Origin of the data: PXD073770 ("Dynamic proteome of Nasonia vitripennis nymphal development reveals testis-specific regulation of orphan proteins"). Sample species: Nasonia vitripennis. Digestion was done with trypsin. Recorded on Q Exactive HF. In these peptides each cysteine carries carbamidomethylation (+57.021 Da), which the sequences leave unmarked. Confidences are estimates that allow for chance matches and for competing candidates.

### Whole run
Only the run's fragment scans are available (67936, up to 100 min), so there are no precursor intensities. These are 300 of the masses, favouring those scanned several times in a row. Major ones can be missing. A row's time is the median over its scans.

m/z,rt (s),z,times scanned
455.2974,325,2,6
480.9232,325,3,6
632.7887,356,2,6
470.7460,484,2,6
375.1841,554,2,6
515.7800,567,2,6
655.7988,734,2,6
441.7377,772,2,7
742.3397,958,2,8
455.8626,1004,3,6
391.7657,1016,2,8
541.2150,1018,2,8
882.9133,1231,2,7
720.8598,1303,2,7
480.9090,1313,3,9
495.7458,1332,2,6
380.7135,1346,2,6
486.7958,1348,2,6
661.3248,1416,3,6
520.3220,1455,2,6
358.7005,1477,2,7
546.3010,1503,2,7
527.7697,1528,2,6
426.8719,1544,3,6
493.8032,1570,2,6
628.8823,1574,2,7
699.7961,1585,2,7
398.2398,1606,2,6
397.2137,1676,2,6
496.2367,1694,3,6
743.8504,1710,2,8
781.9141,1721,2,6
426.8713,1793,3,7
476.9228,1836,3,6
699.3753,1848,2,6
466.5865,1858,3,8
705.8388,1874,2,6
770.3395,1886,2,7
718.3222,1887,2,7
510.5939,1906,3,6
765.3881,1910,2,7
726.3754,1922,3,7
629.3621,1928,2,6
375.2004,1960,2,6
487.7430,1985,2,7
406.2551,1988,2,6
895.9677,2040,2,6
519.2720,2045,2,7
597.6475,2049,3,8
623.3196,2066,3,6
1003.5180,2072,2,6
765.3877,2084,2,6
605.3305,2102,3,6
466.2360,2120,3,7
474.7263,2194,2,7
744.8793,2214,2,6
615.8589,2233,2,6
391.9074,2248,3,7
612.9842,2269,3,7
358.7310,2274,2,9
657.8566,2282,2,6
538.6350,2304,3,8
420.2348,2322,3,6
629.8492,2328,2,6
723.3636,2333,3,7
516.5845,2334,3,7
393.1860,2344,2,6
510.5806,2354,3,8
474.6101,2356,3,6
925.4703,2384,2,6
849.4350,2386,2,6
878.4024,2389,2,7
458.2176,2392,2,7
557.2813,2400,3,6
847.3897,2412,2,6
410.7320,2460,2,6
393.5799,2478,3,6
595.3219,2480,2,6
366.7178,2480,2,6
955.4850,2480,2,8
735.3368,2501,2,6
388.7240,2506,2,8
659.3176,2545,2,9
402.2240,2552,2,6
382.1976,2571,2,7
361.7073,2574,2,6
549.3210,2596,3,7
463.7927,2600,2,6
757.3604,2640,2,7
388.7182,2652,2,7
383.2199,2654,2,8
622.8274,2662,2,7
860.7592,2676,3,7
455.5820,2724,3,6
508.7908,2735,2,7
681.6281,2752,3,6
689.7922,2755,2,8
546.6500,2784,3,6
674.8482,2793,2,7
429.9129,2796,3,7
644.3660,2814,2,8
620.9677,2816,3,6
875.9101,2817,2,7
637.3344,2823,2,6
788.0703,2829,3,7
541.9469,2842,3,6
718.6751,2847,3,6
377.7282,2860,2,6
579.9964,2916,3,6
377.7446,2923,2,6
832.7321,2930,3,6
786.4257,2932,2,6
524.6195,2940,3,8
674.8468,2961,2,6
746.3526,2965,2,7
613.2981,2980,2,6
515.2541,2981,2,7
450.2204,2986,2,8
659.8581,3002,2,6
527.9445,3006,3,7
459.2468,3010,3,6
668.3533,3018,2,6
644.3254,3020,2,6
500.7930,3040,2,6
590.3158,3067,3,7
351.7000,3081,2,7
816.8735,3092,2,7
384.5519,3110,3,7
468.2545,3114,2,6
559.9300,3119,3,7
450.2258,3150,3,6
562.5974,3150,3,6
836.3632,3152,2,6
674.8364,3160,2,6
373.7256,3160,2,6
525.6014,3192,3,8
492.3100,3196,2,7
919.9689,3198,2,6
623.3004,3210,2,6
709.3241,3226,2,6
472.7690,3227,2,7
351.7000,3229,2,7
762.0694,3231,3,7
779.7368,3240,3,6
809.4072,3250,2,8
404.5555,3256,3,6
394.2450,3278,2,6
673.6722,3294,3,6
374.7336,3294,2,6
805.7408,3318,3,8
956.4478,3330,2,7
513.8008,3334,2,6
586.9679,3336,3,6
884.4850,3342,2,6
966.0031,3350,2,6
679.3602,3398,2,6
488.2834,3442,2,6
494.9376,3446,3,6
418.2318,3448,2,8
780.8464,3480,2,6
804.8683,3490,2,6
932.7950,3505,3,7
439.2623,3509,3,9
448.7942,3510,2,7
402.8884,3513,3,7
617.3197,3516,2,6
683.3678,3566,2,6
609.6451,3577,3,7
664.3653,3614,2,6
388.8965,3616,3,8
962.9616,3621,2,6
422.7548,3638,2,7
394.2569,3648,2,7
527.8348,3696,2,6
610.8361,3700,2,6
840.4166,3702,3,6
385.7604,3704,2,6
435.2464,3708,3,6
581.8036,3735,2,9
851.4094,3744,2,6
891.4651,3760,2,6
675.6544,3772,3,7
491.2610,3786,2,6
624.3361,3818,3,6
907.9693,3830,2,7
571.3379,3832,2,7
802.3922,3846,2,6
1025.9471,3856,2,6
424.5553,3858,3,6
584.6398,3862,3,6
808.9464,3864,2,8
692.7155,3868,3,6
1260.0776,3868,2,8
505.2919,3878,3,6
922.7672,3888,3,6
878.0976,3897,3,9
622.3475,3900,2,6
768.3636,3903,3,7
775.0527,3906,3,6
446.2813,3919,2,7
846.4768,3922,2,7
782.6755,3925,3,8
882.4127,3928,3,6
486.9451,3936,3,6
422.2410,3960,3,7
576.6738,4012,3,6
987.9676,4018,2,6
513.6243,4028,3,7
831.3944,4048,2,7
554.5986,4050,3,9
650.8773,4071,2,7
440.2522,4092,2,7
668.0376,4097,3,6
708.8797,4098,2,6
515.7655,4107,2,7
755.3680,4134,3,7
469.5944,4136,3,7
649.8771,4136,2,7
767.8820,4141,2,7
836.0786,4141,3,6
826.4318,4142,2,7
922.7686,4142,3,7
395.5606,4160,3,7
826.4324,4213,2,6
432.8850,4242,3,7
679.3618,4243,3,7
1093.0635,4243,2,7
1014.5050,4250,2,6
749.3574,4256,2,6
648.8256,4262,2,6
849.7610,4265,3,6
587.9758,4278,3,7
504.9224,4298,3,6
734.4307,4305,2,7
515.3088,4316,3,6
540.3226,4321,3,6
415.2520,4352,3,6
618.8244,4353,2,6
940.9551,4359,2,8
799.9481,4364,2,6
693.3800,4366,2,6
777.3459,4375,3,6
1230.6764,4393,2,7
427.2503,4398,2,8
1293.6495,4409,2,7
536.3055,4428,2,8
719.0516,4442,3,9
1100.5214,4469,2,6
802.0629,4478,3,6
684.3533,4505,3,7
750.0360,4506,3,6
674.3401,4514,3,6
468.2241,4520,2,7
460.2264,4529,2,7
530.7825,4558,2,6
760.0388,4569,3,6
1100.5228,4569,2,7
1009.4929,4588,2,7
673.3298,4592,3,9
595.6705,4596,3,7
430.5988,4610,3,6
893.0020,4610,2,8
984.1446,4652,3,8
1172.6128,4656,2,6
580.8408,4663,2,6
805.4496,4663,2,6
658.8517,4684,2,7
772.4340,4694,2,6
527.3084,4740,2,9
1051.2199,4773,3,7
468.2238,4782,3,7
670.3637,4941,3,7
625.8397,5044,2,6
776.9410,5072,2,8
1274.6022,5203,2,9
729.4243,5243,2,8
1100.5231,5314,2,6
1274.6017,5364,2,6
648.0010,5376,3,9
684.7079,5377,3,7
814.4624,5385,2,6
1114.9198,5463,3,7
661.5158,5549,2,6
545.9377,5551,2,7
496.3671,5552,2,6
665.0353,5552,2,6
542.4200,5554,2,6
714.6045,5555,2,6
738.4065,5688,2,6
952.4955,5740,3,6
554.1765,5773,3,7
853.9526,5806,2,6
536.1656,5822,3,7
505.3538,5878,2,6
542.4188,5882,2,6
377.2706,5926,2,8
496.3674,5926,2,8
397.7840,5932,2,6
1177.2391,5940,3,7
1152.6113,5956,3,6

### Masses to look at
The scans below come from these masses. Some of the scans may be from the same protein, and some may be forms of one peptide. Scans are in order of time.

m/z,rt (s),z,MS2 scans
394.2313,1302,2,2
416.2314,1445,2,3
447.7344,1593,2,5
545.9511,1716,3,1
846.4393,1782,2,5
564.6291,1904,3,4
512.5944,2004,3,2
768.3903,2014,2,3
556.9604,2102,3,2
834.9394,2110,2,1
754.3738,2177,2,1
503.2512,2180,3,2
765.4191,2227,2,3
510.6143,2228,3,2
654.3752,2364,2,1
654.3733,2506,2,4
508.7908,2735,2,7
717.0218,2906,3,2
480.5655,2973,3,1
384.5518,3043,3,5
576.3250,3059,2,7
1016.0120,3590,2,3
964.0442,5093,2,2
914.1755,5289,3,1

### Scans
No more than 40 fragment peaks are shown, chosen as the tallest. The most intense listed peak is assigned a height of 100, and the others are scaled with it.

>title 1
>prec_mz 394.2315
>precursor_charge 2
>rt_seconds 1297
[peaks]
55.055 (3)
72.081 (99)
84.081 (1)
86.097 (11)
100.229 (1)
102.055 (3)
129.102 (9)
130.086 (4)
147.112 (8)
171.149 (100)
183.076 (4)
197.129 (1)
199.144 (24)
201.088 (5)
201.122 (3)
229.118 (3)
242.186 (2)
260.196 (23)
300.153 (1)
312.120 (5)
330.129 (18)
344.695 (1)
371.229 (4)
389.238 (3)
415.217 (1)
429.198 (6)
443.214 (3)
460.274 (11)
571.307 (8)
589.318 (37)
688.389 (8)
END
Marked peaks: 147.112 is y1 +K; 260.196 is y2 +I; 389.238 is y3 +E; 460.274 is y4 +A; 589.318 is y5 +E; 688.389 is y6 +V; 344.695 is y6(2+); 199.144 is b2 +VV; 129.102 is y1-H2O; 130.086 is y1-NH3; 242.186 is y2-H2O; 371.229 is y3-H2O; 571.307 is y5-H2O; 171.149 is a2; 183.076 is int(EA-H2O); 201.088 is int(EA); 201.122 is int(VE-CO); 229.118 is int(VE); 300.153 is int(VEA); 312.120 is int(EAE-H2O); 330.129 is int(EAE); 429.198 is int(VEAE); 443.214 is int(EAEI); 72.081 is imm(V); 84.081 is imm(K-NH3); 86.097 is imm(L/I); 102.055 is imm(E)
Putative peptide: VVEAEIK [very high]
From: Paramyosin (100114679, A0A7M7H8N9)

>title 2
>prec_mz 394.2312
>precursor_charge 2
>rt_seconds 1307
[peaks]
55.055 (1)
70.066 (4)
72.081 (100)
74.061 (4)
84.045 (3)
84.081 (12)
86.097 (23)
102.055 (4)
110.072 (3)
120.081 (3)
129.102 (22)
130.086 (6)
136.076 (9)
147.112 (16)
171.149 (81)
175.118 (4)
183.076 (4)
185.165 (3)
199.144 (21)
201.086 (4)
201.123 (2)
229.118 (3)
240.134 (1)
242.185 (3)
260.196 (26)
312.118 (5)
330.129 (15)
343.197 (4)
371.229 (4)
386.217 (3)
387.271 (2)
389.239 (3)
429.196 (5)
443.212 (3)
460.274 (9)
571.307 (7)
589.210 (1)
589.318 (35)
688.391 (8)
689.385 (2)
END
The same precursor as scan 1 and at about the same time. Shared peaks include scan 1's b2, y1, y2, y3, y4, y5 and y6.
Marked peaks: 147.112 is y1 +K; 260.196 is y2 +I; 389.239 is y3 +E; 460.274 is y4 +A; 589.318 is y5 +E; 688.391 is y6 +V; 199.144 is b2 +VV; 129.102 is y1-H2O; 130.086 is y1-NH3; 242.185 is y2-H2O; 371.229 is y3-H2O; 571.307 is y5-H2O; 171.149 is a2; 183.076 is int(EA-H2O); 201.086 is int(EA); 201.123 is int(VE-CO); 229.118 is int(VE); 312.118 is int(EAE-H2O); 330.129 is int(EAE); 429.196 is int(VEAE); 443.212 is int(EAEI); 72.081 is imm(V); 84.045 is imm(E-H2O); 84.081 is imm(K-NH3); 86.097 is imm(L/I); 102.055 is imm(E)
Putative peptide: VVEAEIK [very high]
From: Paramyosin (100114679, A0A7M7H8N9)

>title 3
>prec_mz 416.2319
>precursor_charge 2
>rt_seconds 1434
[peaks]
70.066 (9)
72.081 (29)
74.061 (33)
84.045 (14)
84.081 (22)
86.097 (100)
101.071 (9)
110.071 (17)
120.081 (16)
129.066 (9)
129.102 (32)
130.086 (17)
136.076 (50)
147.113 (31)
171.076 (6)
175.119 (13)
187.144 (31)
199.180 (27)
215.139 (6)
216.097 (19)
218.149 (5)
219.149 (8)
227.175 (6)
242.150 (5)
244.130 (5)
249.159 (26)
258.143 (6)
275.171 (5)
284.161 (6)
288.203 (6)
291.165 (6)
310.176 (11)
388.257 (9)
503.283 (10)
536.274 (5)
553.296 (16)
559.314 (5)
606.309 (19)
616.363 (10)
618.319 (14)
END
Marked peaks: 147.113 is y1 +K; 275.171 is y2 +Q; 388.257 is y3 +L; 503.283 is y4 +D; 616.363 is y5 +L; 216.097 is b2 +TN; 129.102 is y1-H2O; 130.086 is y1-NH3; 258.143 is y2-NH3; 74.061 is a1; 84.045 is imm(Q-NH3); 84.081 is imm(K-NH3); 86.097 is imm(L/I); 101.071 is imm(Q)
Putative peptide: TNLDLQK [very high]
From: Paramyosin (100114679, A0A7M7H8N9)

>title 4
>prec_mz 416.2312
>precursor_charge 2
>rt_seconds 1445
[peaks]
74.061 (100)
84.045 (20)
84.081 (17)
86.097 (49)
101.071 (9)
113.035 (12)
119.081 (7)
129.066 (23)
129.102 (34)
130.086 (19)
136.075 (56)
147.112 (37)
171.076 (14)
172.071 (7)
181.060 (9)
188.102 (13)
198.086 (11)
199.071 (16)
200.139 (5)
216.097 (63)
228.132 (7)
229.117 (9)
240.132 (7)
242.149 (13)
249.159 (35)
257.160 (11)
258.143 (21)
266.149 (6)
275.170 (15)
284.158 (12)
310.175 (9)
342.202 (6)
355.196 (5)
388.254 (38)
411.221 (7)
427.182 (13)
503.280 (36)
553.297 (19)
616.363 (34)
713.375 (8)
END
The same precursor as scan 3 and at about the same time. Recurring here: that scan's b2, y1, y2, y3, y4 and y5.
Marked peaks: 147.112 is y1 +K; 275.170 is y2 +Q; 388.254 is y3 +L; 503.280 is y4 +D; 616.363 is y5 +L; 216.097 is b2 +TN; 129.102 is y1-H2O; 130.086 is y1-NH3; 257.160 is y2-H2O; 258.143 is y2-NH3; 713.375 is y6-NH3; 198.086 is b2-H2O; 199.071 is b2-NH3; 427.182 is b4-NH3; 74.061 is a1; 188.102 is a2; 200.139 is int(NL-CO); 228.132 is int(NL); 229.117 is int(LD); 242.149 is int(LQ); 342.202 is int(LDL); 84.045 is imm(Q-NH3); 84.081 is imm(K-NH3); 86.097 is imm(L/I); 101.071 is imm(Q)
Putative peptide: TNLDLQK [very high]
From: Paramyosin (100114679, A0A7M7H8N9)

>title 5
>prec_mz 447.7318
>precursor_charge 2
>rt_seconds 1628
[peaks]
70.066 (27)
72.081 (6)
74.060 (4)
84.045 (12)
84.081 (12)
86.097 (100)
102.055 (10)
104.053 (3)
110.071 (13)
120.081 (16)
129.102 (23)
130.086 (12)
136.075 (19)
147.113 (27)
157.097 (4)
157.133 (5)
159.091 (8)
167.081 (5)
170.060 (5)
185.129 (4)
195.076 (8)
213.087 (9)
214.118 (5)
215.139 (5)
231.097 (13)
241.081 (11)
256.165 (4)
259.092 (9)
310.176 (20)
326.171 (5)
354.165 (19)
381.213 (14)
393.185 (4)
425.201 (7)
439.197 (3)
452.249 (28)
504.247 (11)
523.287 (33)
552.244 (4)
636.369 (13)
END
Marked peaks: 147.113 is y1 +K; 310.176 is y2 +Y; 381.213 is y3 +A; 452.249 is y4 +A; 523.287 is y5 +A; 636.369 is y6 +L; 259.092 is b2 +EE; 129.102 is y1-H2O; 130.086 is y1-NH3; 241.081 is b2-H2O; 354.165 is b3-H2O; 425.201 is b4-H2O; 102.055 is a1; 231.097 is a2; 157.133 is int(LA-CO); 185.129 is int(LA); 214.118 is int(AAA); 256.165 is int(LAA); 84.045 is imm(E-H2O); 84.081 is imm(K-NH3); 86.097 is imm(L/I); 136.075 is imm(Y)
Putative peptide: EELAAAYK [very high]
From: Paramyosin (100114679, A0A7M7H8N9)

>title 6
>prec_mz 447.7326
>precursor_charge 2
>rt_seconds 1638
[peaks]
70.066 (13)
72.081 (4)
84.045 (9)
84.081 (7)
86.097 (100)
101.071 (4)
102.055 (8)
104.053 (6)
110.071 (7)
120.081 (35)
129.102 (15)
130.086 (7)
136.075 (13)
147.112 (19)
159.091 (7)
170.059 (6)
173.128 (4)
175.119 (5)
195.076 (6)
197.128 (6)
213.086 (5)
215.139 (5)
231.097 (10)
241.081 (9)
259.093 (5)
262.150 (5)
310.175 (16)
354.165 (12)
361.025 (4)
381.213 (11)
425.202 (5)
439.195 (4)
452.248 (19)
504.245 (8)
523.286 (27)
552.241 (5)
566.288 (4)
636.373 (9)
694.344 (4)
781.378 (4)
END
The same precursor as scan 5 and at about the same time. Recurring here: that scan's b2, y1, y2, y3, y4, y5 and y6.
Marked peaks: 147.112 is y1 +K; 310.175 is y2 +Y; 381.213 is y3 +A; 452.248 is y4 +A; 523.286 is y5 +A; 262.150 is y5(2+); 636.373 is y6 +L; 259.093 is b2 +EE; 129.102 is y1-H2O; 130.086 is y1-NH3; 241.081 is b2-H2O; 354.165 is b3-H2O; 425.202 is b4-H2O; 102.055 is a1; 231.097 is a2; 84.045 is imm(E-H2O); 84.081 is imm(K-NH3); 86.097 is imm(L/I); 136.075 is imm(Y)
Putative peptide: EELAAAYK [very high]
From: Paramyosin (100114679, A0A7M7H8N9)

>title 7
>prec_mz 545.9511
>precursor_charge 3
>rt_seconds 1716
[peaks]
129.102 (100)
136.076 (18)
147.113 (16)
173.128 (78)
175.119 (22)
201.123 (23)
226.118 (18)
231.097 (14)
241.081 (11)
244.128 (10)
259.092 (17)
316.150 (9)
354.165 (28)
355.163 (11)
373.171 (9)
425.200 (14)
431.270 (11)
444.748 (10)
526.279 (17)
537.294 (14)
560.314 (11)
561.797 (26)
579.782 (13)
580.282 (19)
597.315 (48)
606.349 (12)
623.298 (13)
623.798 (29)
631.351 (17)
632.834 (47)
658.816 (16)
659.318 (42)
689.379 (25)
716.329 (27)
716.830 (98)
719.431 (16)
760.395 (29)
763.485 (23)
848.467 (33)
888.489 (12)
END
Against scan 6, this peptide measures about 741.38 Da heavier. The peaks in common include scan 6's b2 and y1. Moved by the same mass, divided by the ion's charge: that scan's y5(2+) to 632.834 (y12(2+) here).
Marked peaks: 147.113 is y1 +K; 431.270 is y4 +AGR; 560.314 is y5 +E; 631.351 is y6 +A; 760.395 is y7 +E; 888.489 is y8 +K; 444.748 is y8(2+); 526.279 is y9(2+) +Y; 561.797 is y10(2+) +A; 597.315 is y11(2+) +A; 632.834 is y12(2+) +A; 689.379 is y13(2+) +L; 259.092 is b2 +EE; 129.102 is y1-H2O; 241.081 is b2-H2O; 354.165 is b3-H2O; 425.200 is b4-H2O; 231.097 is a2; 136.076 is imm(Y)
Putative peptide: EELAAAYKEAEAGRK [very high]
From: Paramyosin (100114679, A0A7M7H8N9)

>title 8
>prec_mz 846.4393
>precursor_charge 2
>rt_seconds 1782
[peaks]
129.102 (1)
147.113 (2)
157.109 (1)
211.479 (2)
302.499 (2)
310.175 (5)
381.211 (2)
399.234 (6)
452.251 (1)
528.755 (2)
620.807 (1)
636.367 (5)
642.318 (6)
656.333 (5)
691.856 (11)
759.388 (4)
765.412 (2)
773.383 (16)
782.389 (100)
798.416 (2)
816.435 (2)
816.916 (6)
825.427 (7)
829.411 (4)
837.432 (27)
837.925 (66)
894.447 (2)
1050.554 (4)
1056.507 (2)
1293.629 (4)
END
Compared with scan 6, the neutral mass is about 797.41 Da heavier. Recurring here: scan 6's y1, y2, y3, y4 and y6. Moved by the same mass: scan 6's b2 to 1056.507 (b8 here).
Marked peaks: 147.113 is y1 +K; 310.175 is y2 +Y; 381.211 is y3 +A; 452.251 is y4 +A; 636.367 is y6 +LA; 765.412 is y7 +E; 894.447 is y8 +E; 1050.554 is y9 +R; 1293.629 is y11 +NE; 399.234 is b3 +RLE; 642.318 is b5 +NE; 798.416 is b6 +R; 1056.507 is b8 +EE; 528.755 is b8(2+); 620.807 is b10(2+) +LA; 656.333 is b11(2+) +A; 691.856 is b12(2+) +A; 773.383 is b13(2+) +Y; 129.102 is y1-H2O; 759.388 is y13-H2O(2+); 837.432 is parent-H2O(2+); 837.925 is parent-NH3(2+)
Putative peptide: RLENEREELAAAYK [very high]
From: Paramyosin (100114679, A0A7M7H8N9)

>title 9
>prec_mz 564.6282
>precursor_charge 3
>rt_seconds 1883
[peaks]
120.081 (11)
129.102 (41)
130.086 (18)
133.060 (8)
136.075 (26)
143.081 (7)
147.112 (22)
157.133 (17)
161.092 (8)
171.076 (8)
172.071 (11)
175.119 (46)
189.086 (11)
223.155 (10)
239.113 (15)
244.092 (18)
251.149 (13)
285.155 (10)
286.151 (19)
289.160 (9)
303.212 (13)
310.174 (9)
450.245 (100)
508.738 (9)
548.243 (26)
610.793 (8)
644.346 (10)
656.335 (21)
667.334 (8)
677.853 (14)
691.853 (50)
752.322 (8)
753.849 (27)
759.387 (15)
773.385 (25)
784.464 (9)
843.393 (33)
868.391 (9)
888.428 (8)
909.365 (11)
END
Same neutral mass as scan 8, in a different charge state, but 2 min later. Shared peaks include scan 8's b11(2+), b12(2+), b13(2+), y1 and y2.
Marked peaks: 147.112 is y1 +K; 310.174 is y2 +Y; 656.335 is b11(2+); 691.853 is b12(2+) +A; 773.385 is b13(2+) +Y; 129.102 is y1-H2O; 130.086 is y1-NH3; 759.387 is y13-H2O(2+); 136.075 is imm(Y)
Putative peptide: RLENEREELAAAYK [low]
From: Paramyosin (100114679, A0A7M7H8N9), if the peptide is right

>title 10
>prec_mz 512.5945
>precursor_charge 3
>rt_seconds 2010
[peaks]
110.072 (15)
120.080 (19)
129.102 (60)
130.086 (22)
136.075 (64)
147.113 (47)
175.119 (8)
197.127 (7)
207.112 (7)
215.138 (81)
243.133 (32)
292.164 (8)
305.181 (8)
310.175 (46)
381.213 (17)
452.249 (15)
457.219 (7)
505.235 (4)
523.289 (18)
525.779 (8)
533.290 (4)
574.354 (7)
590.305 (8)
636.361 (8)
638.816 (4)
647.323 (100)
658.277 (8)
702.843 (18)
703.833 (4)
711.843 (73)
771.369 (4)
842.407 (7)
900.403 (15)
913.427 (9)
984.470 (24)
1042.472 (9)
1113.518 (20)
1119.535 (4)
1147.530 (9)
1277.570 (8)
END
Against scan 8, this peptide measures about 156.10 Da lighter. Recurring here: scan 8's y1, y2, y3 and y4. Shifted by that mass: that scan's b3 to 243.133 (b2 here), b8 to 900.403 (b7 here).
Marked peaks: 147.113 is y1 +K; 310.175 is y2 +Y; 381.213 is y3 +A; 452.249 is y4 +A; 523.289 is y5 +A; 525.779 is y9(2+); 590.305 is y10(2+) +E; 647.323 is y11(2+) +N; 711.843 is y12(2+) +E; 243.133 is b2 +LE; 771.369 is b6; 900.403 is b7 +E; 129.102 is y1-H2O; 130.086 is y1-NH3; 292.164 is y2-H2O; 638.816 is y11-NH3(2+); 702.843 is y12-H2O(2+); 215.138 is a2; 136.075 is imm(Y)
Putative peptide: LENEREELAAAYK [very high]
From: Paramyosin (100114679, A0A7M7H8N9)

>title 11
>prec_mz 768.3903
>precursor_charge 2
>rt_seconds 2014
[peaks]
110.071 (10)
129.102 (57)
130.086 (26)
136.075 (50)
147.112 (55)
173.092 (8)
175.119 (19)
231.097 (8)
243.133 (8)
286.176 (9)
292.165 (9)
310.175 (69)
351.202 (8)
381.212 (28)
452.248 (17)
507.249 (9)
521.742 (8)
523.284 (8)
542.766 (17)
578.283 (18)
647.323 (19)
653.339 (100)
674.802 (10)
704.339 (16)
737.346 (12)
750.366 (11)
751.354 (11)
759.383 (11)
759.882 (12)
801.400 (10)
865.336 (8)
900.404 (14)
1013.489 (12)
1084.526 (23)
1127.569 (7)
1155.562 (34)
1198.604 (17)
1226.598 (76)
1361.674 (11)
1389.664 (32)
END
Same neutral mass as scan 10, in a different charge state and at about the same time. Shared peaks include that scan's b2, b7, y1, y2, y3, y4, y5 and y11(2+).
Marked peaks: 147.112 is y1 +K; 310.175 is y2 +Y; 381.212 is y3 +A; 452.248 is y4 +A; 523.284 is y5 +A; 647.323 is y11(2+); 243.133 is b2 +LE; 900.404 is b7; 1013.489 is b8 +L; 507.249 is b8(2+); 1084.526 is b9 +A; 542.766 is b9(2+); 1155.562 is b10 +A; 578.283 is b10(2+); 1226.598 is b11 +A; 1389.664 is b12 +Y; 129.102 is y1-H2O; 130.086 is y1-NH3; 292.165 is y2-H2O; 1127.569 is a10; 1198.604 is a11; 1361.674 is a12; 759.383 is parent-H2O(2+); 136.075 is imm(Y); 759.882 is parent-H2O(2+) M+1
Putative peptide: LENEREELAAAYK [very high]
From: Paramyosin (100114679, A0A7M7H8N9)

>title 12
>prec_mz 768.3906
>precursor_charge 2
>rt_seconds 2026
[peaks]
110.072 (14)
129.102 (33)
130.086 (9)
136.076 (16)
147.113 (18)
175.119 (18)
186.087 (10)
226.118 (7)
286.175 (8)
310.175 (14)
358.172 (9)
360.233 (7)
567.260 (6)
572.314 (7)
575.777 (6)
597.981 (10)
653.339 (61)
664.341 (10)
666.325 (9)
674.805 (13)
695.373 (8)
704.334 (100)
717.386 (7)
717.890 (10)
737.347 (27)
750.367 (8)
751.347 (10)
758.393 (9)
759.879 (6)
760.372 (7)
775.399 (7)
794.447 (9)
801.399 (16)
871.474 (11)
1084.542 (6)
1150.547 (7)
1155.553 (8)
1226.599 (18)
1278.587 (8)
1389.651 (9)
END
Same precursor as scan 11 and at about the same time. The peaks in common include scan 11's b9, b10, b11, b12, y1 and y2.
Marked peaks: 147.113 is y1 +K; 310.175 is y2 +Y; 1084.542 is b9; 1155.553 is b10 +A; 1226.599 is b11 +A; 1389.651 is b12 +Y; 129.102 is y1-H2O; 130.086 is y1-NH3; 759.879 is parent-NH3(2+); 136.076 is imm(Y)
Putative peptide: LENEREELAAAYK [high]
From: Paramyosin (100114679, A0A7M7H8N9)

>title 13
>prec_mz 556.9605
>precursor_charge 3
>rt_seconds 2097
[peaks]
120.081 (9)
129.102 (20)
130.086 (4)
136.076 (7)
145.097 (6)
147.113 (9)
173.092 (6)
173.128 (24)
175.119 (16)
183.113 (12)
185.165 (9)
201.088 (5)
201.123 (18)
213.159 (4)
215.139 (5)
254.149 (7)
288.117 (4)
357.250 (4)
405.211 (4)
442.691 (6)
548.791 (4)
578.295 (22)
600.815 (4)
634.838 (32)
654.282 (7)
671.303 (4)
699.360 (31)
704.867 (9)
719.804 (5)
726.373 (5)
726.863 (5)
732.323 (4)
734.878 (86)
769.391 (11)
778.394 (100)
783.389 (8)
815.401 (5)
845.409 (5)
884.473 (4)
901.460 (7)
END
Marked peaks: 175.119 is y1 +R; 405.211 is y3 +TE; 578.295 is y9(2+); 634.838 is y10(2+) +L; 699.360 is y11(2+) +E; 734.878 is y12(2+) +A; 778.394 is y13(2+) +S; 201.123 is b2 +LS; 654.282 is y5-NH3; 769.391 is y13-H2O(2+); 183.113 is b2-H2O; 254.149 is b3-H2O; 173.128 is a2; 173.092 is int(AE-CO); 201.088 is int(AE); 288.117 is int(SAE)
Putative peptide: LSAELSQLRHETER [very high]
From: Paramyosin (100114679, A0A7M7H8N9)

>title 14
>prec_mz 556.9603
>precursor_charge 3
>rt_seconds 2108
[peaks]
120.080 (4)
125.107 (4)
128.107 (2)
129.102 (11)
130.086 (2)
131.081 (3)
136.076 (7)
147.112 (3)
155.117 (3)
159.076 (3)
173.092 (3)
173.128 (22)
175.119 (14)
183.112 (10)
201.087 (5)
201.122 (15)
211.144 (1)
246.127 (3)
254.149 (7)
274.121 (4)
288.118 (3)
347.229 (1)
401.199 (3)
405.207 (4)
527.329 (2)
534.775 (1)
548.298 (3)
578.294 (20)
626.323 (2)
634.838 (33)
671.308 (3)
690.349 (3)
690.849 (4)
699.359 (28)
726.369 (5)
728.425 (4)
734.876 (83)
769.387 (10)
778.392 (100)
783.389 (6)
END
The same precursor as scan 13 and at about the same time. The peaks in common include that scan's b2, y1, y3, y9(2+), y10(2+), y11(2+), y12(2+) and y13(2+).
Marked peaks: 175.119 is y1 +R; 405.207 is y3 +TE; 671.308 is y5 +HE; 534.775 is y8(2+) +QLR; 578.294 is y9(2+) +S; 634.838 is y10(2+) +L; 699.359 is y11(2+) +E; 734.876 is y12(2+) +A; 778.392 is y13(2+) +S; 201.122 is b2 +LS; 401.199 is b4 +AE; 626.323 is y10-NH3(2+); 690.349 is y11-H2O(2+); 690.849 is y11-NH3(2+); 726.369 is y12-NH3(2+); 769.387 is y13-H2O(2+); 183.112 is b2-H2O; 254.149 is b3-H2O; 173.128 is a2; 131.081 is int(SA-CO); 159.076 is int(SA); 173.092 is int(AE-CO); 201.087 is int(AE); 288.118 is int(SAE)
Putative peptide: LSAELSQLRHETER [very high]
From: Paramyosin (100114679, A0A7M7H8N9)

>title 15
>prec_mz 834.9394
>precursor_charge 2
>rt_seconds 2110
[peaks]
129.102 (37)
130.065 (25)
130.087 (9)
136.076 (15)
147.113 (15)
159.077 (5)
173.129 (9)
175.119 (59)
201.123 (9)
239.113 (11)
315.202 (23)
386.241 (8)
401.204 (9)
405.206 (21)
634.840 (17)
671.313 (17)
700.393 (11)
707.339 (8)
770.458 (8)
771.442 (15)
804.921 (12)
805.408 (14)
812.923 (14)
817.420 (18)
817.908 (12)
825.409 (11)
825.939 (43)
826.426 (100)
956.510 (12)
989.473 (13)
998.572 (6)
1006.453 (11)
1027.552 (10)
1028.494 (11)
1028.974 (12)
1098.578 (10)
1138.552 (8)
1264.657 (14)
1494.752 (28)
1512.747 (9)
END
Same neutral mass as scan 13, at another charge and at about the same time. Shared peaks include scan 13's b2, y1, y3 and y10(2+).
Marked peaks: 175.119 is y1 +R; 405.206 is y3 +TE; 671.313 is y5 +HE; 634.840 is y10(2+); 201.123 is b2 +LS; 401.204 is b4 +AE; 998.572 is b9; 1264.657 is b11 +HE; 1494.752 is b13 +TE; 1138.552 is y9-NH3; 173.129 is a2; 825.939 is parent-H2O(2+); 826.426 is parent-NH3(2+); 159.077 is int(SA)
Putative peptide: LSAELSQLRHETER [high]
From: Paramyosin (100114679, A0A7M7H8N9)

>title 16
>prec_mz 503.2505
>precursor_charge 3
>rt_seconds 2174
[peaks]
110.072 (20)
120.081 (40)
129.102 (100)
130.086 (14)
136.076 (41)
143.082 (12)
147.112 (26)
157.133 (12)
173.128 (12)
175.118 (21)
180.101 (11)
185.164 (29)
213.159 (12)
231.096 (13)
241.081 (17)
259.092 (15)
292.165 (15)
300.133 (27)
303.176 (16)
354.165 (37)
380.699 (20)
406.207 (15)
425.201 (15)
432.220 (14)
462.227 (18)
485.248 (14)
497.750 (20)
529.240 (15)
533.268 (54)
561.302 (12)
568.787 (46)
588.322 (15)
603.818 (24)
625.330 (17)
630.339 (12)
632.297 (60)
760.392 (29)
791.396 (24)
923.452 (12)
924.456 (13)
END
Against scan 7, this peptide measures about 128.10 Da lighter. Recurring here: that scan's b2. Shifted by that mass, divided by the ion's charge: that scan's y4 to 303.176 (y3 here), y5 to 432.220 (y4 here), y7 to 632.297 (y6 here), y8 to 760.392 (y7 here), y8(2+) to 380.699 (y7(2+) here).
Marked peaks: 175.118 is y1 +R; 303.176 is y3 +AG; 432.220 is y4 +E; 632.297 is y6 +EA; 760.392 is y7 +K; 380.699 is y7(2+); 923.452 is y8 +Y; 462.227 is y8(2+); 497.750 is y9(2+) +A; 533.268 is y10(2+) +A; 568.787 is y11(2+) +A; 625.330 is y12(2+) +L; 259.092 is b2 +EE; 485.248 is y5-H2O; 241.081 is b2-H2O; 354.165 is b3-H2O; 425.201 is b4-H2O; 231.096 is a2; 143.082 is int(AA); 292.165 is int(YK); 136.076 is imm(Y); 924.456 is y8 M+1
Putative peptide: EELAAAYKEAEAGR [very high]
From: Paramyosin (100114679, A0A7M7H8N9)

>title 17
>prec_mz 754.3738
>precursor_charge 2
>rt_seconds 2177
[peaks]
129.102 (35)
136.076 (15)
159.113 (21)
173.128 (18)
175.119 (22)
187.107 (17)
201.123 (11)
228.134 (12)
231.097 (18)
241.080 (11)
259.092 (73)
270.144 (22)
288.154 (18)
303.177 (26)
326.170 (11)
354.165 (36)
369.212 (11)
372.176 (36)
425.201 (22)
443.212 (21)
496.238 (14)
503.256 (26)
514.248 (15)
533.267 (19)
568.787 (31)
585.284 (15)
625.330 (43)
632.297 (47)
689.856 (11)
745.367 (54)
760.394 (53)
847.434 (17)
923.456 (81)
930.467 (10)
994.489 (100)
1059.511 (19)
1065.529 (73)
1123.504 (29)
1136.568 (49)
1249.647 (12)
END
Same neutral mass as scan 16, in a different charge state and at about the same time. The peaks in common include scan 16's y1, y3, y6, y7, y8, y10(2+), y11(2+) and y12(2+).
Marked peaks: 175.119 is y1 +R; 303.177 is y3 +AG; 503.256 is y5 +AE; 632.297 is y6 +E; 760.394 is y7 +K; 923.456 is y8 +Y; 994.489 is y9 +A; 1065.529 is y10 +A; 533.267 is y10(2+); 1136.568 is y11 +A; 568.787 is y11(2+); 1249.647 is y12 +L; 625.330 is y12(2+); 689.856 is y13(2+) +E; 259.092 is b2 +EE; 372.176 is b3 +L; 443.212 is b4 +A; 514.248 is b5 +A; 585.284 is b6 +A; 241.080 is b2-H2O; 354.165 is b3-H2O; 425.201 is b4-H2O; 496.238 is b5-H2O; 231.097 is a2; 745.367 is parent-H2O(2+); 136.076 is imm(Y)
Putative peptide: EELAAAYKEAEAGR [very high]
From: Paramyosin (100114679, A0A7M7H8N9)

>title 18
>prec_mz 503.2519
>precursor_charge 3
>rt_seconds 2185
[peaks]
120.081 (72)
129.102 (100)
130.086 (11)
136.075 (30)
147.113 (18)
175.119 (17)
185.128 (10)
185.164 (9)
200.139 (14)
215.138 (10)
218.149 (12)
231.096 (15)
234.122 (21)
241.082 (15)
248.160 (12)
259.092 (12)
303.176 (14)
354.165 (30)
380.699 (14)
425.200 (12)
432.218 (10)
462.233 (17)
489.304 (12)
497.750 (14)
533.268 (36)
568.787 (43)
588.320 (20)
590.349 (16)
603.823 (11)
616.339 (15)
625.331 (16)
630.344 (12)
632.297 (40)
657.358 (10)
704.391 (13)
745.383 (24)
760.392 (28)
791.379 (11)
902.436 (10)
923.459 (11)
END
The same neutral mass as scan 17, at another charge and at about the same time. Recurring here: scan 17's y1, y3, y6, y7, y8, y10(2+), y11(2+) and y12(2+).
Marked peaks: 175.119 is y1 +R; 303.176 is y3 +AG; 432.218 is y4 +E; 632.297 is y6 +EA; 760.392 is y7 +K; 380.699 is y7(2+); 923.459 is y8 +Y; 462.233 is y8(2+); 497.750 is y9(2+) +A; 533.268 is y10(2+) +A; 568.787 is y11(2+) +A; 625.331 is y12(2+) +L; 259.092 is b2 +EE; 241.082 is b2-H2O; 354.165 is b3-H2O; 425.200 is b4-H2O; 231.096 is a2; 185.128 is int(LA); 136.075 is imm(Y)
Putative peptide: EELAAAYKEAEAGR [very high]
From: Paramyosin (100114679, A0A7M7H8N9)
Probably mixed in: AKLETNFNTLQTK/3 at m/z 503.28, with 147.113 is y1; 200.139 is b2; 248.160 is y2; 489.304 is y4; 590.349 is y5; 657.358 is b6; 704.391 is y6

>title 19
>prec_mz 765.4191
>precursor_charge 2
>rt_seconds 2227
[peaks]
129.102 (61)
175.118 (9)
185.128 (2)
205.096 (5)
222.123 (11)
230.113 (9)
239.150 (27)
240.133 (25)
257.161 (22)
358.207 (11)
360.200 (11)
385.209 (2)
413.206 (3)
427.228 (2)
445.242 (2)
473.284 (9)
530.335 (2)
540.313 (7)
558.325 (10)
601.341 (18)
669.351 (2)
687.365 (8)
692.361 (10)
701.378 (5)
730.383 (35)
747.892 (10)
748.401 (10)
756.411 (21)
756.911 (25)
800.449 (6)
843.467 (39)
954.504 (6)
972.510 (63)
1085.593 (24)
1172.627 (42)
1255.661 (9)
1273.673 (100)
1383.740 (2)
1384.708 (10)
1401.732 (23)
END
Marked peaks: 175.118 is y1 +R; 360.200 is y3 +NA; 473.284 is y4 +L; 601.341 is y5 +Q; 730.383 is y6 +E; 843.467 is y7 +I; 972.510 is y8 +E; 1085.593 is y9 +I; 1172.627 is y10 +S; 1273.673 is y11 +T; 1401.732 is y12 +Q; 257.161 is b2 +KQ; 358.207 is b3 +T; 445.242 is b4 +S; 558.325 is b5 +I; 687.365 is b6 +E; 800.449 is b7 +I; 954.504 is y8-H2O; 1255.661 is y11-H2O; 1384.708 is y12-NH3; 692.361 is y12-H2O(2+); 239.150 is b2-H2O; 240.133 is b2-NH3; 427.228 is b4-H2O; 540.313 is b5-H2O; 669.351 is b6-H2O; 756.411 is parent-H2O(2+); 756.911 is parent-NH3(2+); 230.113 is int(QT)
Putative peptide: KQTSIEIEQLNAR [very high]
From: Paramyosin (100114679, A0A7M7H8N9)

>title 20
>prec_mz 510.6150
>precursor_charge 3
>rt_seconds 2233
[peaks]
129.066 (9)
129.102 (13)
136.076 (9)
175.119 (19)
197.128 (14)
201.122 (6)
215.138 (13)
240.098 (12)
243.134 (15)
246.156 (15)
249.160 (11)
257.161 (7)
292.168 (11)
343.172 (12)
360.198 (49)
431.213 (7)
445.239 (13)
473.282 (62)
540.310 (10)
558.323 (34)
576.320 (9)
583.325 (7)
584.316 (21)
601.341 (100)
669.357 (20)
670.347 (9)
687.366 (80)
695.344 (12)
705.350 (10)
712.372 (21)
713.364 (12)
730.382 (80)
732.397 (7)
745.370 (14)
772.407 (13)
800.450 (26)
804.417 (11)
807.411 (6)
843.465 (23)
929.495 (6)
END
Same neutral mass as scan 19, in a different charge state and at about the same time. The peaks in common include that scan's b6, b7, y1, y3, y4, y5, y6 and y7.
Marked peaks: 175.119 is y1 +R; 246.156 is y2 +A; 360.198 is y3 +N; 473.282 is y4 +L; 601.341 is y5 +Q; 730.382 is y6 +E; 843.465 is y7 +I; 257.161 is b2 +KQ; 445.239 is b4 +TS; 558.323 is b5 +I; 687.366 is b6 +E; 800.450 is b7 +I; 929.495 is b8 +E; 343.172 is y3-NH3; 584.316 is y5-NH3; 712.372 is y6-H2O; 540.310 is b5-H2O; 669.357 is b6-H2O; 201.122 is int(SI); 215.138 is int(IE-CO); 243.134 is int(IE); 431.213 is int(TSIE)
Putative peptide: KQTSIEIEQLNAR [very high]
From: Paramyosin (100114679, A0A7M7H8N9)

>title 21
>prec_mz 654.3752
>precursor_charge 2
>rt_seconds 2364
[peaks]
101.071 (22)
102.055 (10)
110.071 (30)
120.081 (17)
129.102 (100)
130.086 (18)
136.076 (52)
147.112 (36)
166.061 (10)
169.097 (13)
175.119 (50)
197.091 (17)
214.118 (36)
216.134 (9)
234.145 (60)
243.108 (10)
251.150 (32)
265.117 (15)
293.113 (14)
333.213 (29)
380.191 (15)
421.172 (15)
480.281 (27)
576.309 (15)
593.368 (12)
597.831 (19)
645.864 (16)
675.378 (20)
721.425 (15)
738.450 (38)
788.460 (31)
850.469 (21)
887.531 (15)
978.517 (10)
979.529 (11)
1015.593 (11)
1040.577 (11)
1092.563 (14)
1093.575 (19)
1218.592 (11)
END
Marked peaks: 175.119 is y1 +R; 597.831 is y9(2+); 251.150 is b2 +LH; 380.191 is b3 +E; 1040.577 is y8-NH3; 645.864 is parent-NH3(2+); 102.055 is imm(E); 110.071 is imm(H)
Putative peptide: LHELELELRR [high]
From: Paramyosin (100114679, A0A7M7H8N9)
Probably mixed in: VNNQEQLFVSK/2 at m/z 653.34, with 147.112 is y1; 214.118 is b2; 234.145 is y2; 333.213 is y3; 480.281 is y4; 593.368 is y5; 721.425 is y6; 850.469 is y7; 1092.563 is y9

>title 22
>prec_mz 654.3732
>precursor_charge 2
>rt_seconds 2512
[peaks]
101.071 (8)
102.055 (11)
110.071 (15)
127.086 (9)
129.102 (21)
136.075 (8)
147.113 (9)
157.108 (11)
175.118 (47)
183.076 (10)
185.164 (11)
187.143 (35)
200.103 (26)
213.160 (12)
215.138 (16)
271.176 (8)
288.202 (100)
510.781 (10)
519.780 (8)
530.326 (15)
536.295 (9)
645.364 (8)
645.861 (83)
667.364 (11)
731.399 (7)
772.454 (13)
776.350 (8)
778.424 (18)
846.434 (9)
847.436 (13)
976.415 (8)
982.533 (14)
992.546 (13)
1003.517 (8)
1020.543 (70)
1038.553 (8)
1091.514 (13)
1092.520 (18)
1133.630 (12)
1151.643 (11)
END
Marked peaks: 175.118 is y1 +R; 288.202 is y2 +L; 530.326 is y4 +LE; 772.454 is y6 +LE; 1038.553 is y8 +HE; 519.780 is y8(2+); 1151.643 is y9 +L; 536.295 is b4; 778.424 is b6 +LE; 1020.543 is b8 +LE; 510.781 is b8(2+); 1133.630 is b9 +L; 157.108 is y1-H2O; 271.176 is y2-NH3; 1003.517 is b8-NH3; 992.546 is a8; 645.364 is parent-H2O(2+); 645.861 is parent-NH3(2+); 102.055 is imm(E); 110.071 is imm(H)
Putative peptide: RLHELELELR [very high]
From: Paramyosin (100114679, A0A7M7H8N9)

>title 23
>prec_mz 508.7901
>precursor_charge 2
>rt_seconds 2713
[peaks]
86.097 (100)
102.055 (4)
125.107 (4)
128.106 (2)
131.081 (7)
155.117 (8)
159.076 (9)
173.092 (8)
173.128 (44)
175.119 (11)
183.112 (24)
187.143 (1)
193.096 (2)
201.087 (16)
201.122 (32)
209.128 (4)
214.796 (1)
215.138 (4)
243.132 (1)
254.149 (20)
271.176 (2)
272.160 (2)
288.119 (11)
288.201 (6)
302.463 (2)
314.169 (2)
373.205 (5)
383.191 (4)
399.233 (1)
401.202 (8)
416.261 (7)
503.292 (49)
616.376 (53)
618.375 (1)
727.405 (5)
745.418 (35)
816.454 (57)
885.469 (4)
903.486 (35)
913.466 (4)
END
Compared with scan 14, this peptide measures about 652.29 Da lighter. Recurring here: scan 14's b2, b4 and y1.
Marked peaks: 175.119 is y1 +R; 288.201 is y2 +L; 416.261 is y3 +Q; 503.292 is y4 +S; 616.376 is y5 +L; 745.418 is y6 +E; 816.454 is y7 +A; 903.486 is y8 +S; 201.122 is b2 +LS; 272.160 is b3 +A; 401.202 is b4 +E; 271.176 is y2-NH3; 399.233 is y3-NH3; 727.405 is y6-H2O; 885.469 is y8-H2O; 183.112 is b2-H2O; 254.149 is b3-H2O; 383.191 is b4-H2O; 173.128 is a2; 373.205 is a4; 131.081 is int(SA-CO); 159.076 is int(SA); 173.092 is int(AE-CO); 201.087 is int(AE); 215.138 is int(EL-CO); 243.132 is int(EL); 288.119 is int(SAE); 314.169 is int(AEL); 86.097 is imm(L/I); 102.055 is imm(E)
Putative peptide: LSAELSQLR [very high]
From: Paramyosin (100114679, A0A7M7H8N9)

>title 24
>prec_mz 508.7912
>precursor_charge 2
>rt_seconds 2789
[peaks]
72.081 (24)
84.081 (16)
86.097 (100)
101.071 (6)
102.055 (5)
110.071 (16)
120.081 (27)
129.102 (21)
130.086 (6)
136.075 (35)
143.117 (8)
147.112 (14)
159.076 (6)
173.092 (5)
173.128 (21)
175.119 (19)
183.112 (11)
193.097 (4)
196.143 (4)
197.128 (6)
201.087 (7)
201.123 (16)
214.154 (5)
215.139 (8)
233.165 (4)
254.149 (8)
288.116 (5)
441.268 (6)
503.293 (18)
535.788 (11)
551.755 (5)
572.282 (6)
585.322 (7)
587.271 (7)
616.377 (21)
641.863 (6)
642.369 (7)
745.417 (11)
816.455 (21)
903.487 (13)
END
Same precursor as scan 23. Shared peaks include scan 23's b2, y1, y4, y5, y6, y7 and y8.
Marked peaks: 175.119 is y1 +R; 503.293 is y4 +SQL; 616.377 is y5 +L; 745.417 is y6 +E; 816.455 is y7 +A; 903.487 is y8 +S; 201.123 is b2 +LS; 183.112 is b2-H2O; 254.149 is b3-H2O; 173.128 is a2; 159.076 is int(SA); 173.092 is int(AE-CO); 201.087 is int(AE); 288.116 is int(SAE); 86.097 is imm(L/I); 101.071 is imm(Q); 102.055 is imm(E)
Putative peptide: LSAELSQLR [very high]
From: Paramyosin (100114679, A0A7M7H8N9)

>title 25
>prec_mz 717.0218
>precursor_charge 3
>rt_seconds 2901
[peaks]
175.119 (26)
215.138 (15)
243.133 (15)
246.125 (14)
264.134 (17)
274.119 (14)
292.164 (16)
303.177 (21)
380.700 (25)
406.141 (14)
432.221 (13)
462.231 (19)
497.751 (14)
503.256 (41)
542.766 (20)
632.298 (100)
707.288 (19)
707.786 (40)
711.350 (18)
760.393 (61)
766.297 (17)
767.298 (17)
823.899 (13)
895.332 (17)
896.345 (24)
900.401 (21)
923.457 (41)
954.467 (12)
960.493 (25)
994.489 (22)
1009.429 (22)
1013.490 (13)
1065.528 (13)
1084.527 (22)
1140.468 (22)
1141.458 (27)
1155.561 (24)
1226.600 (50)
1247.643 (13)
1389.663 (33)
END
Against scan 12, this peptide measures about 613.28 Da heavier. The peaks in common include that scan's b9, b10, b11 and b12. Moved by the same mass: scan 12's y1 to 760.393 (y7 here), y2 to 923.457 (y8 here).
Marked peaks: 175.119 is y1 +R; 303.177 is y3 +AG; 432.221 is y4 +E; 503.256 is y5 +A; 632.298 is y6 +E; 760.393 is y7 +K; 380.700 is y7(2+); 923.457 is y8 +Y; 462.231 is y8(2+); 994.489 is y9 +A; 497.751 is y9(2+); 1065.528 is y10 +A; 243.133 is b2 +LE; 900.401 is b7; 1013.490 is b8 +L; 1084.527 is b9 +A; 542.766 is b9(2+); 1155.561 is b10 +A; 1226.600 is b11 +A; 1389.663 is b12 +Y; 823.899 is b14(2+) +KE; 215.138 is a2; 711.350 is parent-NH3(3+); 292.164 is int(YK)
Putative peptide: LENEREELAAAYKEAEAGR [very high]
From: Paramyosin (100114679, A0A7M7H8N9)

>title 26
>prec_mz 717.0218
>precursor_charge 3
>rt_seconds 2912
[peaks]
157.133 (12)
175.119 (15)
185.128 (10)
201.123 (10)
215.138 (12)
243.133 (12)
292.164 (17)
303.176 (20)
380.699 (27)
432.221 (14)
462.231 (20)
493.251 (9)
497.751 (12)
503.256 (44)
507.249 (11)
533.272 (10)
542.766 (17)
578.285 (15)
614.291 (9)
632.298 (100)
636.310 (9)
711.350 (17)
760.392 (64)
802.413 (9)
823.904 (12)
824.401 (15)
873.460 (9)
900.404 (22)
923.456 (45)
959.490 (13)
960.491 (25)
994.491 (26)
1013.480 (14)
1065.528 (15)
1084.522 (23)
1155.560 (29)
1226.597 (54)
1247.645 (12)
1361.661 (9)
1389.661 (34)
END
Same precursor as scan 25 and at about the same time. The peaks in common include that scan's y6, y7, y7(2+), y8, y8(2+), y9, y9(2+) and y10.
Marked peaks: 175.119 is y1 +R; 303.176 is y3 +AG; 432.221 is y4 +E; 503.256 is y5 +A; 632.298 is y6 +E; 760.392 is y7 +K; 380.699 is y7(2+); 923.456 is y8 +Y; 462.231 is y8(2+); 994.491 is y9 +A; 497.751 is y9(2+); 1065.528 is y10 +A; 533.272 is y10(2+); 636.310 is y17(3+); 243.133 is b2 +LE; 900.404 is b7; 1013.480 is b8 +L; 507.249 is b8(2+); 1084.522 is b9 +A; 542.766 is b9(2+); 1155.560 is b10 +A; 578.285 is b10(2+); 1226.597 is b11 +A; 1389.661 is b12 +Y; 823.904 is b14(2+) +KE; 614.291 is y6-H2O; 1361.661 is y13-NH3; 215.138 is a2; 711.350 is parent-NH3(3+); 157.133 is int(LA-CO); 185.128 is int(LA); 292.164 is int(YK); 824.401 is b14(2+) M+1
Putative peptide: LENEREELAAAYKEAEAGR [very high]
From: Paramyosin (100114679, A0A7M7H8N9)

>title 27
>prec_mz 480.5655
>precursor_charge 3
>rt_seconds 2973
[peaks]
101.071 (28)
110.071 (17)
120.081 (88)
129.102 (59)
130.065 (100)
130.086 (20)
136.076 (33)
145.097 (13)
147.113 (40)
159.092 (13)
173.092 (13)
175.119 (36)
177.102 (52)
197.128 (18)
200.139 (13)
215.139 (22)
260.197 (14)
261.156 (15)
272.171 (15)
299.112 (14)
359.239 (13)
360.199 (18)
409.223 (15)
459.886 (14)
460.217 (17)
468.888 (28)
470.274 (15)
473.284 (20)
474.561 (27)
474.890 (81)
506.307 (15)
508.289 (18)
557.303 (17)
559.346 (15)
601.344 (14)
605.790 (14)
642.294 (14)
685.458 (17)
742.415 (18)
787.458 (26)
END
Marked peaks: 175.119 is y1 +R; 360.199 is y3 +NA; 473.284 is y4 +L; 601.344 is y5 +Q; 605.790 is y10(2+); 101.071 is a1; 474.561 is parent-H2O(3+); 474.890 is parent-NH3(3+)
Putative peptide: QTSIEIEQLNAR + a calcium ion in place of two protons (+37.947 Da) (site open) [low]
From: Paramyosin (100114679, A0A7M7H8N9), if the peptide is right

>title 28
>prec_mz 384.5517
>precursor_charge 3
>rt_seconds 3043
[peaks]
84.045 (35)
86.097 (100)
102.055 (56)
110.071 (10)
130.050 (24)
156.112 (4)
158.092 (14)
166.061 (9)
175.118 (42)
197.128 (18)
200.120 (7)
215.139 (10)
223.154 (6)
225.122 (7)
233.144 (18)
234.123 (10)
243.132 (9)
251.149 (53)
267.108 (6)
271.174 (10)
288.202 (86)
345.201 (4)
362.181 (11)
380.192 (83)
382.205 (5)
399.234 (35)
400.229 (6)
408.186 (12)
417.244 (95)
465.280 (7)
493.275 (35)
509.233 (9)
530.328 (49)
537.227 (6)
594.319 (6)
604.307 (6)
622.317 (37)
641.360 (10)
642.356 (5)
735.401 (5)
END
Relative to scan 22, the neutral mass is about 156.10 Da lighter. The peaks in common include that scan's y1, y2 and y4. Shifted by that mass: scan 22's b4 to 380.192 (b3 here), b6 to 622.317 (b5 here).
Marked peaks: 175.118 is y1 +R; 288.202 is y2 +L; 417.244 is y3 +E; 530.328 is y4 +L; 251.149 is b2 +LH; 380.192 is b3 +E; 493.275 is b4 +L; 622.317 is b5 +E; 735.401 is b6 +L; 158.092 is y1-NH3; 271.174 is y2-NH3; 399.234 is y3-H2O; 200.120 is y3-H2O(2+); 641.360 is y5-H2O; 362.181 is b3-H2O; 604.307 is b5-H2O; 223.154 is a2; 465.280 is a4; 594.319 is a5; 215.139 is int(EL-CO); 225.122 is int(EL-H2O); 243.132 is int(EL); 267.108 is int(HE); 509.233 is int(HELE); 84.045 is imm(E-H2O); 86.097 is imm(L/I); 102.055 is imm(E); 110.071 is imm(H)
Putative peptide: LHELELELR [very high]
From: Paramyosin (100114679, A0A7M7H8N9)

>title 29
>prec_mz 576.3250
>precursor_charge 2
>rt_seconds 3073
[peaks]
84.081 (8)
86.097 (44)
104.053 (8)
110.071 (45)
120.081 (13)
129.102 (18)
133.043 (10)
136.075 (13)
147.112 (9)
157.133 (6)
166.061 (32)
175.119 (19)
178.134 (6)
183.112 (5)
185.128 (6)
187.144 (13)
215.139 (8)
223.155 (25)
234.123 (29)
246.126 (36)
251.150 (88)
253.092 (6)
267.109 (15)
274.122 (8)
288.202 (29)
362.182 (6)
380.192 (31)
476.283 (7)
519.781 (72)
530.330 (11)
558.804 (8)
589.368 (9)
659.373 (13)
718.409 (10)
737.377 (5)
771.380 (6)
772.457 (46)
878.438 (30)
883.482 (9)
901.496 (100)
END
Same neutral mass as scan 28, at another charge. The peaks in common include that scan's b2, b3, y1, y2 and y4.
Marked peaks: 175.119 is y1 +R; 288.202 is y2 +L; 530.330 is y4 +LE; 659.373 is y5 +E; 772.457 is y6 +L; 901.496 is y7 +E; 519.781 is y8(2+) +H; 251.150 is b2 +LH; 380.192 is b3 +E; 883.482 is y7-H2O; 362.182 is b3-H2O; 223.155 is a2; 267.109 is int(HE); 86.097 is imm(L/I); 110.071 is imm(H)
Putative peptide: LHELELELR [very high]
From: Paramyosin (100114679, A0A7M7H8N9)

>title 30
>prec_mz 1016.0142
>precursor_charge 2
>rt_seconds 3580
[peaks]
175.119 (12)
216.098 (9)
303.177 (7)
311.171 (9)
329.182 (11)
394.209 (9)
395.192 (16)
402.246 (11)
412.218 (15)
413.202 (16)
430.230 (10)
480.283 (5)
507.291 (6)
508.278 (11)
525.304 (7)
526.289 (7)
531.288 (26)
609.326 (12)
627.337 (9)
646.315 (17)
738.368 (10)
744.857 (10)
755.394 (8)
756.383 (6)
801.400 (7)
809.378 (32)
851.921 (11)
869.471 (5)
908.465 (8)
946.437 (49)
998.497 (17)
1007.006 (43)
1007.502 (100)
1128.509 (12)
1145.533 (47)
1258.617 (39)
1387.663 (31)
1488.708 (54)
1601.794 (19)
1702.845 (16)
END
Marked peaks: 175.119 is y1 +R; 303.177 is y2 +Q; 402.246 is y3 +V; 531.288 is y4 +E; 646.315 is y5 +D; 809.378 is y6 +Y; 946.437 is y7 +H; 1145.533 is y9 +QA; 1258.617 is y10 +L; 1387.663 is y11 +E; 1488.708 is y12 +T; 744.857 is y12(2+); 1601.794 is y13 +L; 801.400 is y13(2+); 1702.845 is y14 +T; 851.921 is y14(2+); 908.465 is y15(2+) +L; 216.098 is b2 +QS; 329.182 is b3 +L; 430.230 is b4 +T; 1128.509 is y9-NH3; 311.171 is b3-H2O; 412.218 is b4-H2O; 413.202 is b4-NH3; 525.304 is b5-H2O; 526.289 is b5-NH3; 627.337 is b6-NH3; 755.394 is b7-H2O; 756.383 is b7-NH3; 1007.006 is parent-H2O(2+); 1007.502 is parent-NH3(2+)
Putative peptide: QSLTLTELQAHYDEVQR [very high]
From: Paramyosin (100114679, A0A7M7H8N9)

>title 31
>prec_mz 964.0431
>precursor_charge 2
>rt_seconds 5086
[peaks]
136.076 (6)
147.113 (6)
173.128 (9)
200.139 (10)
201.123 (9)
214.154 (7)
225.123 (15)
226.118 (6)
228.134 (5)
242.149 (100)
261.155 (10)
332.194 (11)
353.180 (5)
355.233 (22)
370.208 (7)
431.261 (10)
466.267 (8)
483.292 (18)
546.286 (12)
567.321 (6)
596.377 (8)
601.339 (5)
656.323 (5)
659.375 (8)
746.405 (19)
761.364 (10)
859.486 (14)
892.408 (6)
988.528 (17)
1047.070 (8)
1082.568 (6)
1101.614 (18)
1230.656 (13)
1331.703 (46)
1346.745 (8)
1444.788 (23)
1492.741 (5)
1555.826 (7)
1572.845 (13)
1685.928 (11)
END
Marked peaks: 147.113 is y1 +K; 261.155 is y2 +N; 332.194 is y3 +A; 431.261 is y4 +V; 546.286 is y5 +D; 659.375 is y6 +L; 746.405 is y7 +S; 859.486 is y8 +L; 988.528 is y9 +E; 1101.614 is y10 +L; 1230.656 is y11 +E; 1331.703 is y12 +T; 1444.788 is y13 +I; 1572.845 is y14 +Q; 1685.928 is y15 +I; 242.149 is b2 +LQ; 355.233 is b3 +I; 483.292 is b4 +Q; 596.377 is b5 +I; 1555.826 is y14-NH3; 225.123 is b2-NH3; 466.267 is b4-NH3; 214.154 is a2; 173.128 is int(LS-CO); 201.123 is int(LS); 370.208 is int(QIQ)
Putative peptide: LQIQITELELSLDVANK [very high]
From: Paramyosin (100114679, A0A7M7H8N9)

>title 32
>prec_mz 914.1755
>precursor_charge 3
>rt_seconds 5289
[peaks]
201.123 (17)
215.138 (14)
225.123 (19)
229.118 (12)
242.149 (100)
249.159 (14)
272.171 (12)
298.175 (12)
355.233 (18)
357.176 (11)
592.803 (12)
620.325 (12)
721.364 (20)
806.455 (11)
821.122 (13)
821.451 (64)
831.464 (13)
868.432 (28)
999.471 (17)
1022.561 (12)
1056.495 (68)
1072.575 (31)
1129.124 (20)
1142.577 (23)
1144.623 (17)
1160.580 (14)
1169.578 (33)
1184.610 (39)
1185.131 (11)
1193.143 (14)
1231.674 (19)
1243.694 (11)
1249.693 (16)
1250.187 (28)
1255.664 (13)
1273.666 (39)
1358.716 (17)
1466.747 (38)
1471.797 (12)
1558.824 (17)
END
Marked peaks: 831.464 is y7; 1144.623 is y10 +ANK; 1243.694 is y11 +V; 1358.716 is y12 +D; 1471.797 is y13 +L; 1558.824 is y14 +S; 1072.575 is y19(2+); 1129.124 is y20(2+) +I; 1193.143 is y21(2+) +Q; 1249.693 is y22(2+) +I; 242.149 is b2 +LQ; 355.233 is b3 +I; 225.123 is b2-NH3; 357.176 is int(DLQ); 1250.187 is y22(2+) M+1
Putative peptide: LQIQITELELSLDVANKTNLDLQK at M+1 [high]
From: Paramyosin (100114679, A0A7M7H8N9)

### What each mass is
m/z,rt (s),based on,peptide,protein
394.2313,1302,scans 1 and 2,VVEAEIK,Paramyosin (A0A7M7H8N9)
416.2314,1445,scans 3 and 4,TNLDLQK,Paramyosin (A0A7M7H8N9)
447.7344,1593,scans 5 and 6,EELAAAYK,Paramyosin (A0A7M7H8N9)
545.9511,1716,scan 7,EELAAAYKEAEAGRK,Paramyosin (A0A7M7H8N9)
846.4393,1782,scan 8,RLENEREELAAAYK,Paramyosin (A0A7M7H8N9)
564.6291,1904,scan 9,RLENEREELAAAYK (uncertain),"Paramyosin (A0A7M7H8N9), if the peptide is right"
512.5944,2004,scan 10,LENEREELAAAYK,Paramyosin (A0A7M7H8N9)
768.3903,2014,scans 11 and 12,LENEREELAAAYK,Paramyosin (A0A7M7H8N9)
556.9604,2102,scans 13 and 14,LSAELSQLRHETER,Paramyosin (A0A7M7H8N9)
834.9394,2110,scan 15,LSAELSQLRHETER,Paramyosin (A0A7M7H8N9)
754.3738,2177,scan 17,EELAAAYKEAEAGR,Paramyosin (A0A7M7H8N9)
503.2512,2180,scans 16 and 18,EELAAAYKEAEAGR,Paramyosin (A0A7M7H8N9)
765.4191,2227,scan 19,KQTSIEIEQLNAR,Paramyosin (A0A7M7H8N9)
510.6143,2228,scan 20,KQTSIEIEQLNAR,Paramyosin (A0A7M7H8N9)
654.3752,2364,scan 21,LHELELELRR,Paramyosin (A0A7M7H8N9)
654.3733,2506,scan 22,RLHELELELR,Paramyosin (A0A7M7H8N9)
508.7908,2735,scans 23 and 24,LSAELSQLR,Paramyosin (A0A7M7H8N9)
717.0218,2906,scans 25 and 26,LENEREELAAAYKEAEAGR,Paramyosin (A0A7M7H8N9)
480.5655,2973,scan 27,QTSIEIEQLNAR + a calcium ion in place of two protons (+37.947 Da) (site open) (only a guess),"Paramyosin (A0A7M7H8N9), if the peptide is right"
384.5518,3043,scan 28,LHELELELR,Paramyosin (A0A7M7H8N9)
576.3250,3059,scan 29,LHELELELR,Paramyosin (A0A7M7H8N9)
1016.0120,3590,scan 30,QSLTLTELQAHYDEVQR,Paramyosin (A0A7M7H8N9)
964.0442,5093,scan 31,LQIQITELELSLDVANK,Paramyosin (A0A7M7H8N9)
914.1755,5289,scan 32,LQIQITELELSLDVANKTNLDLQK at M+1,Paramyosin (A0A7M7H8N9)

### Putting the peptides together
- Scans 1, 2, 3, 4, 5, 6, 7, 8, 10, 11, 12, 13, 14, 15, 16, 17, 18, 19, 20, 21, 22, 23, 24, 25, 26, 28, 29, 30, 31 and 32: 17 peptides of Paramyosin (100114679, A0A7M7H8N9). These scans cover residues 450-480, 489-502, 516-535, 547-570 and 575-591 of its 877 residues. Scans 9 and 27 may belong here too.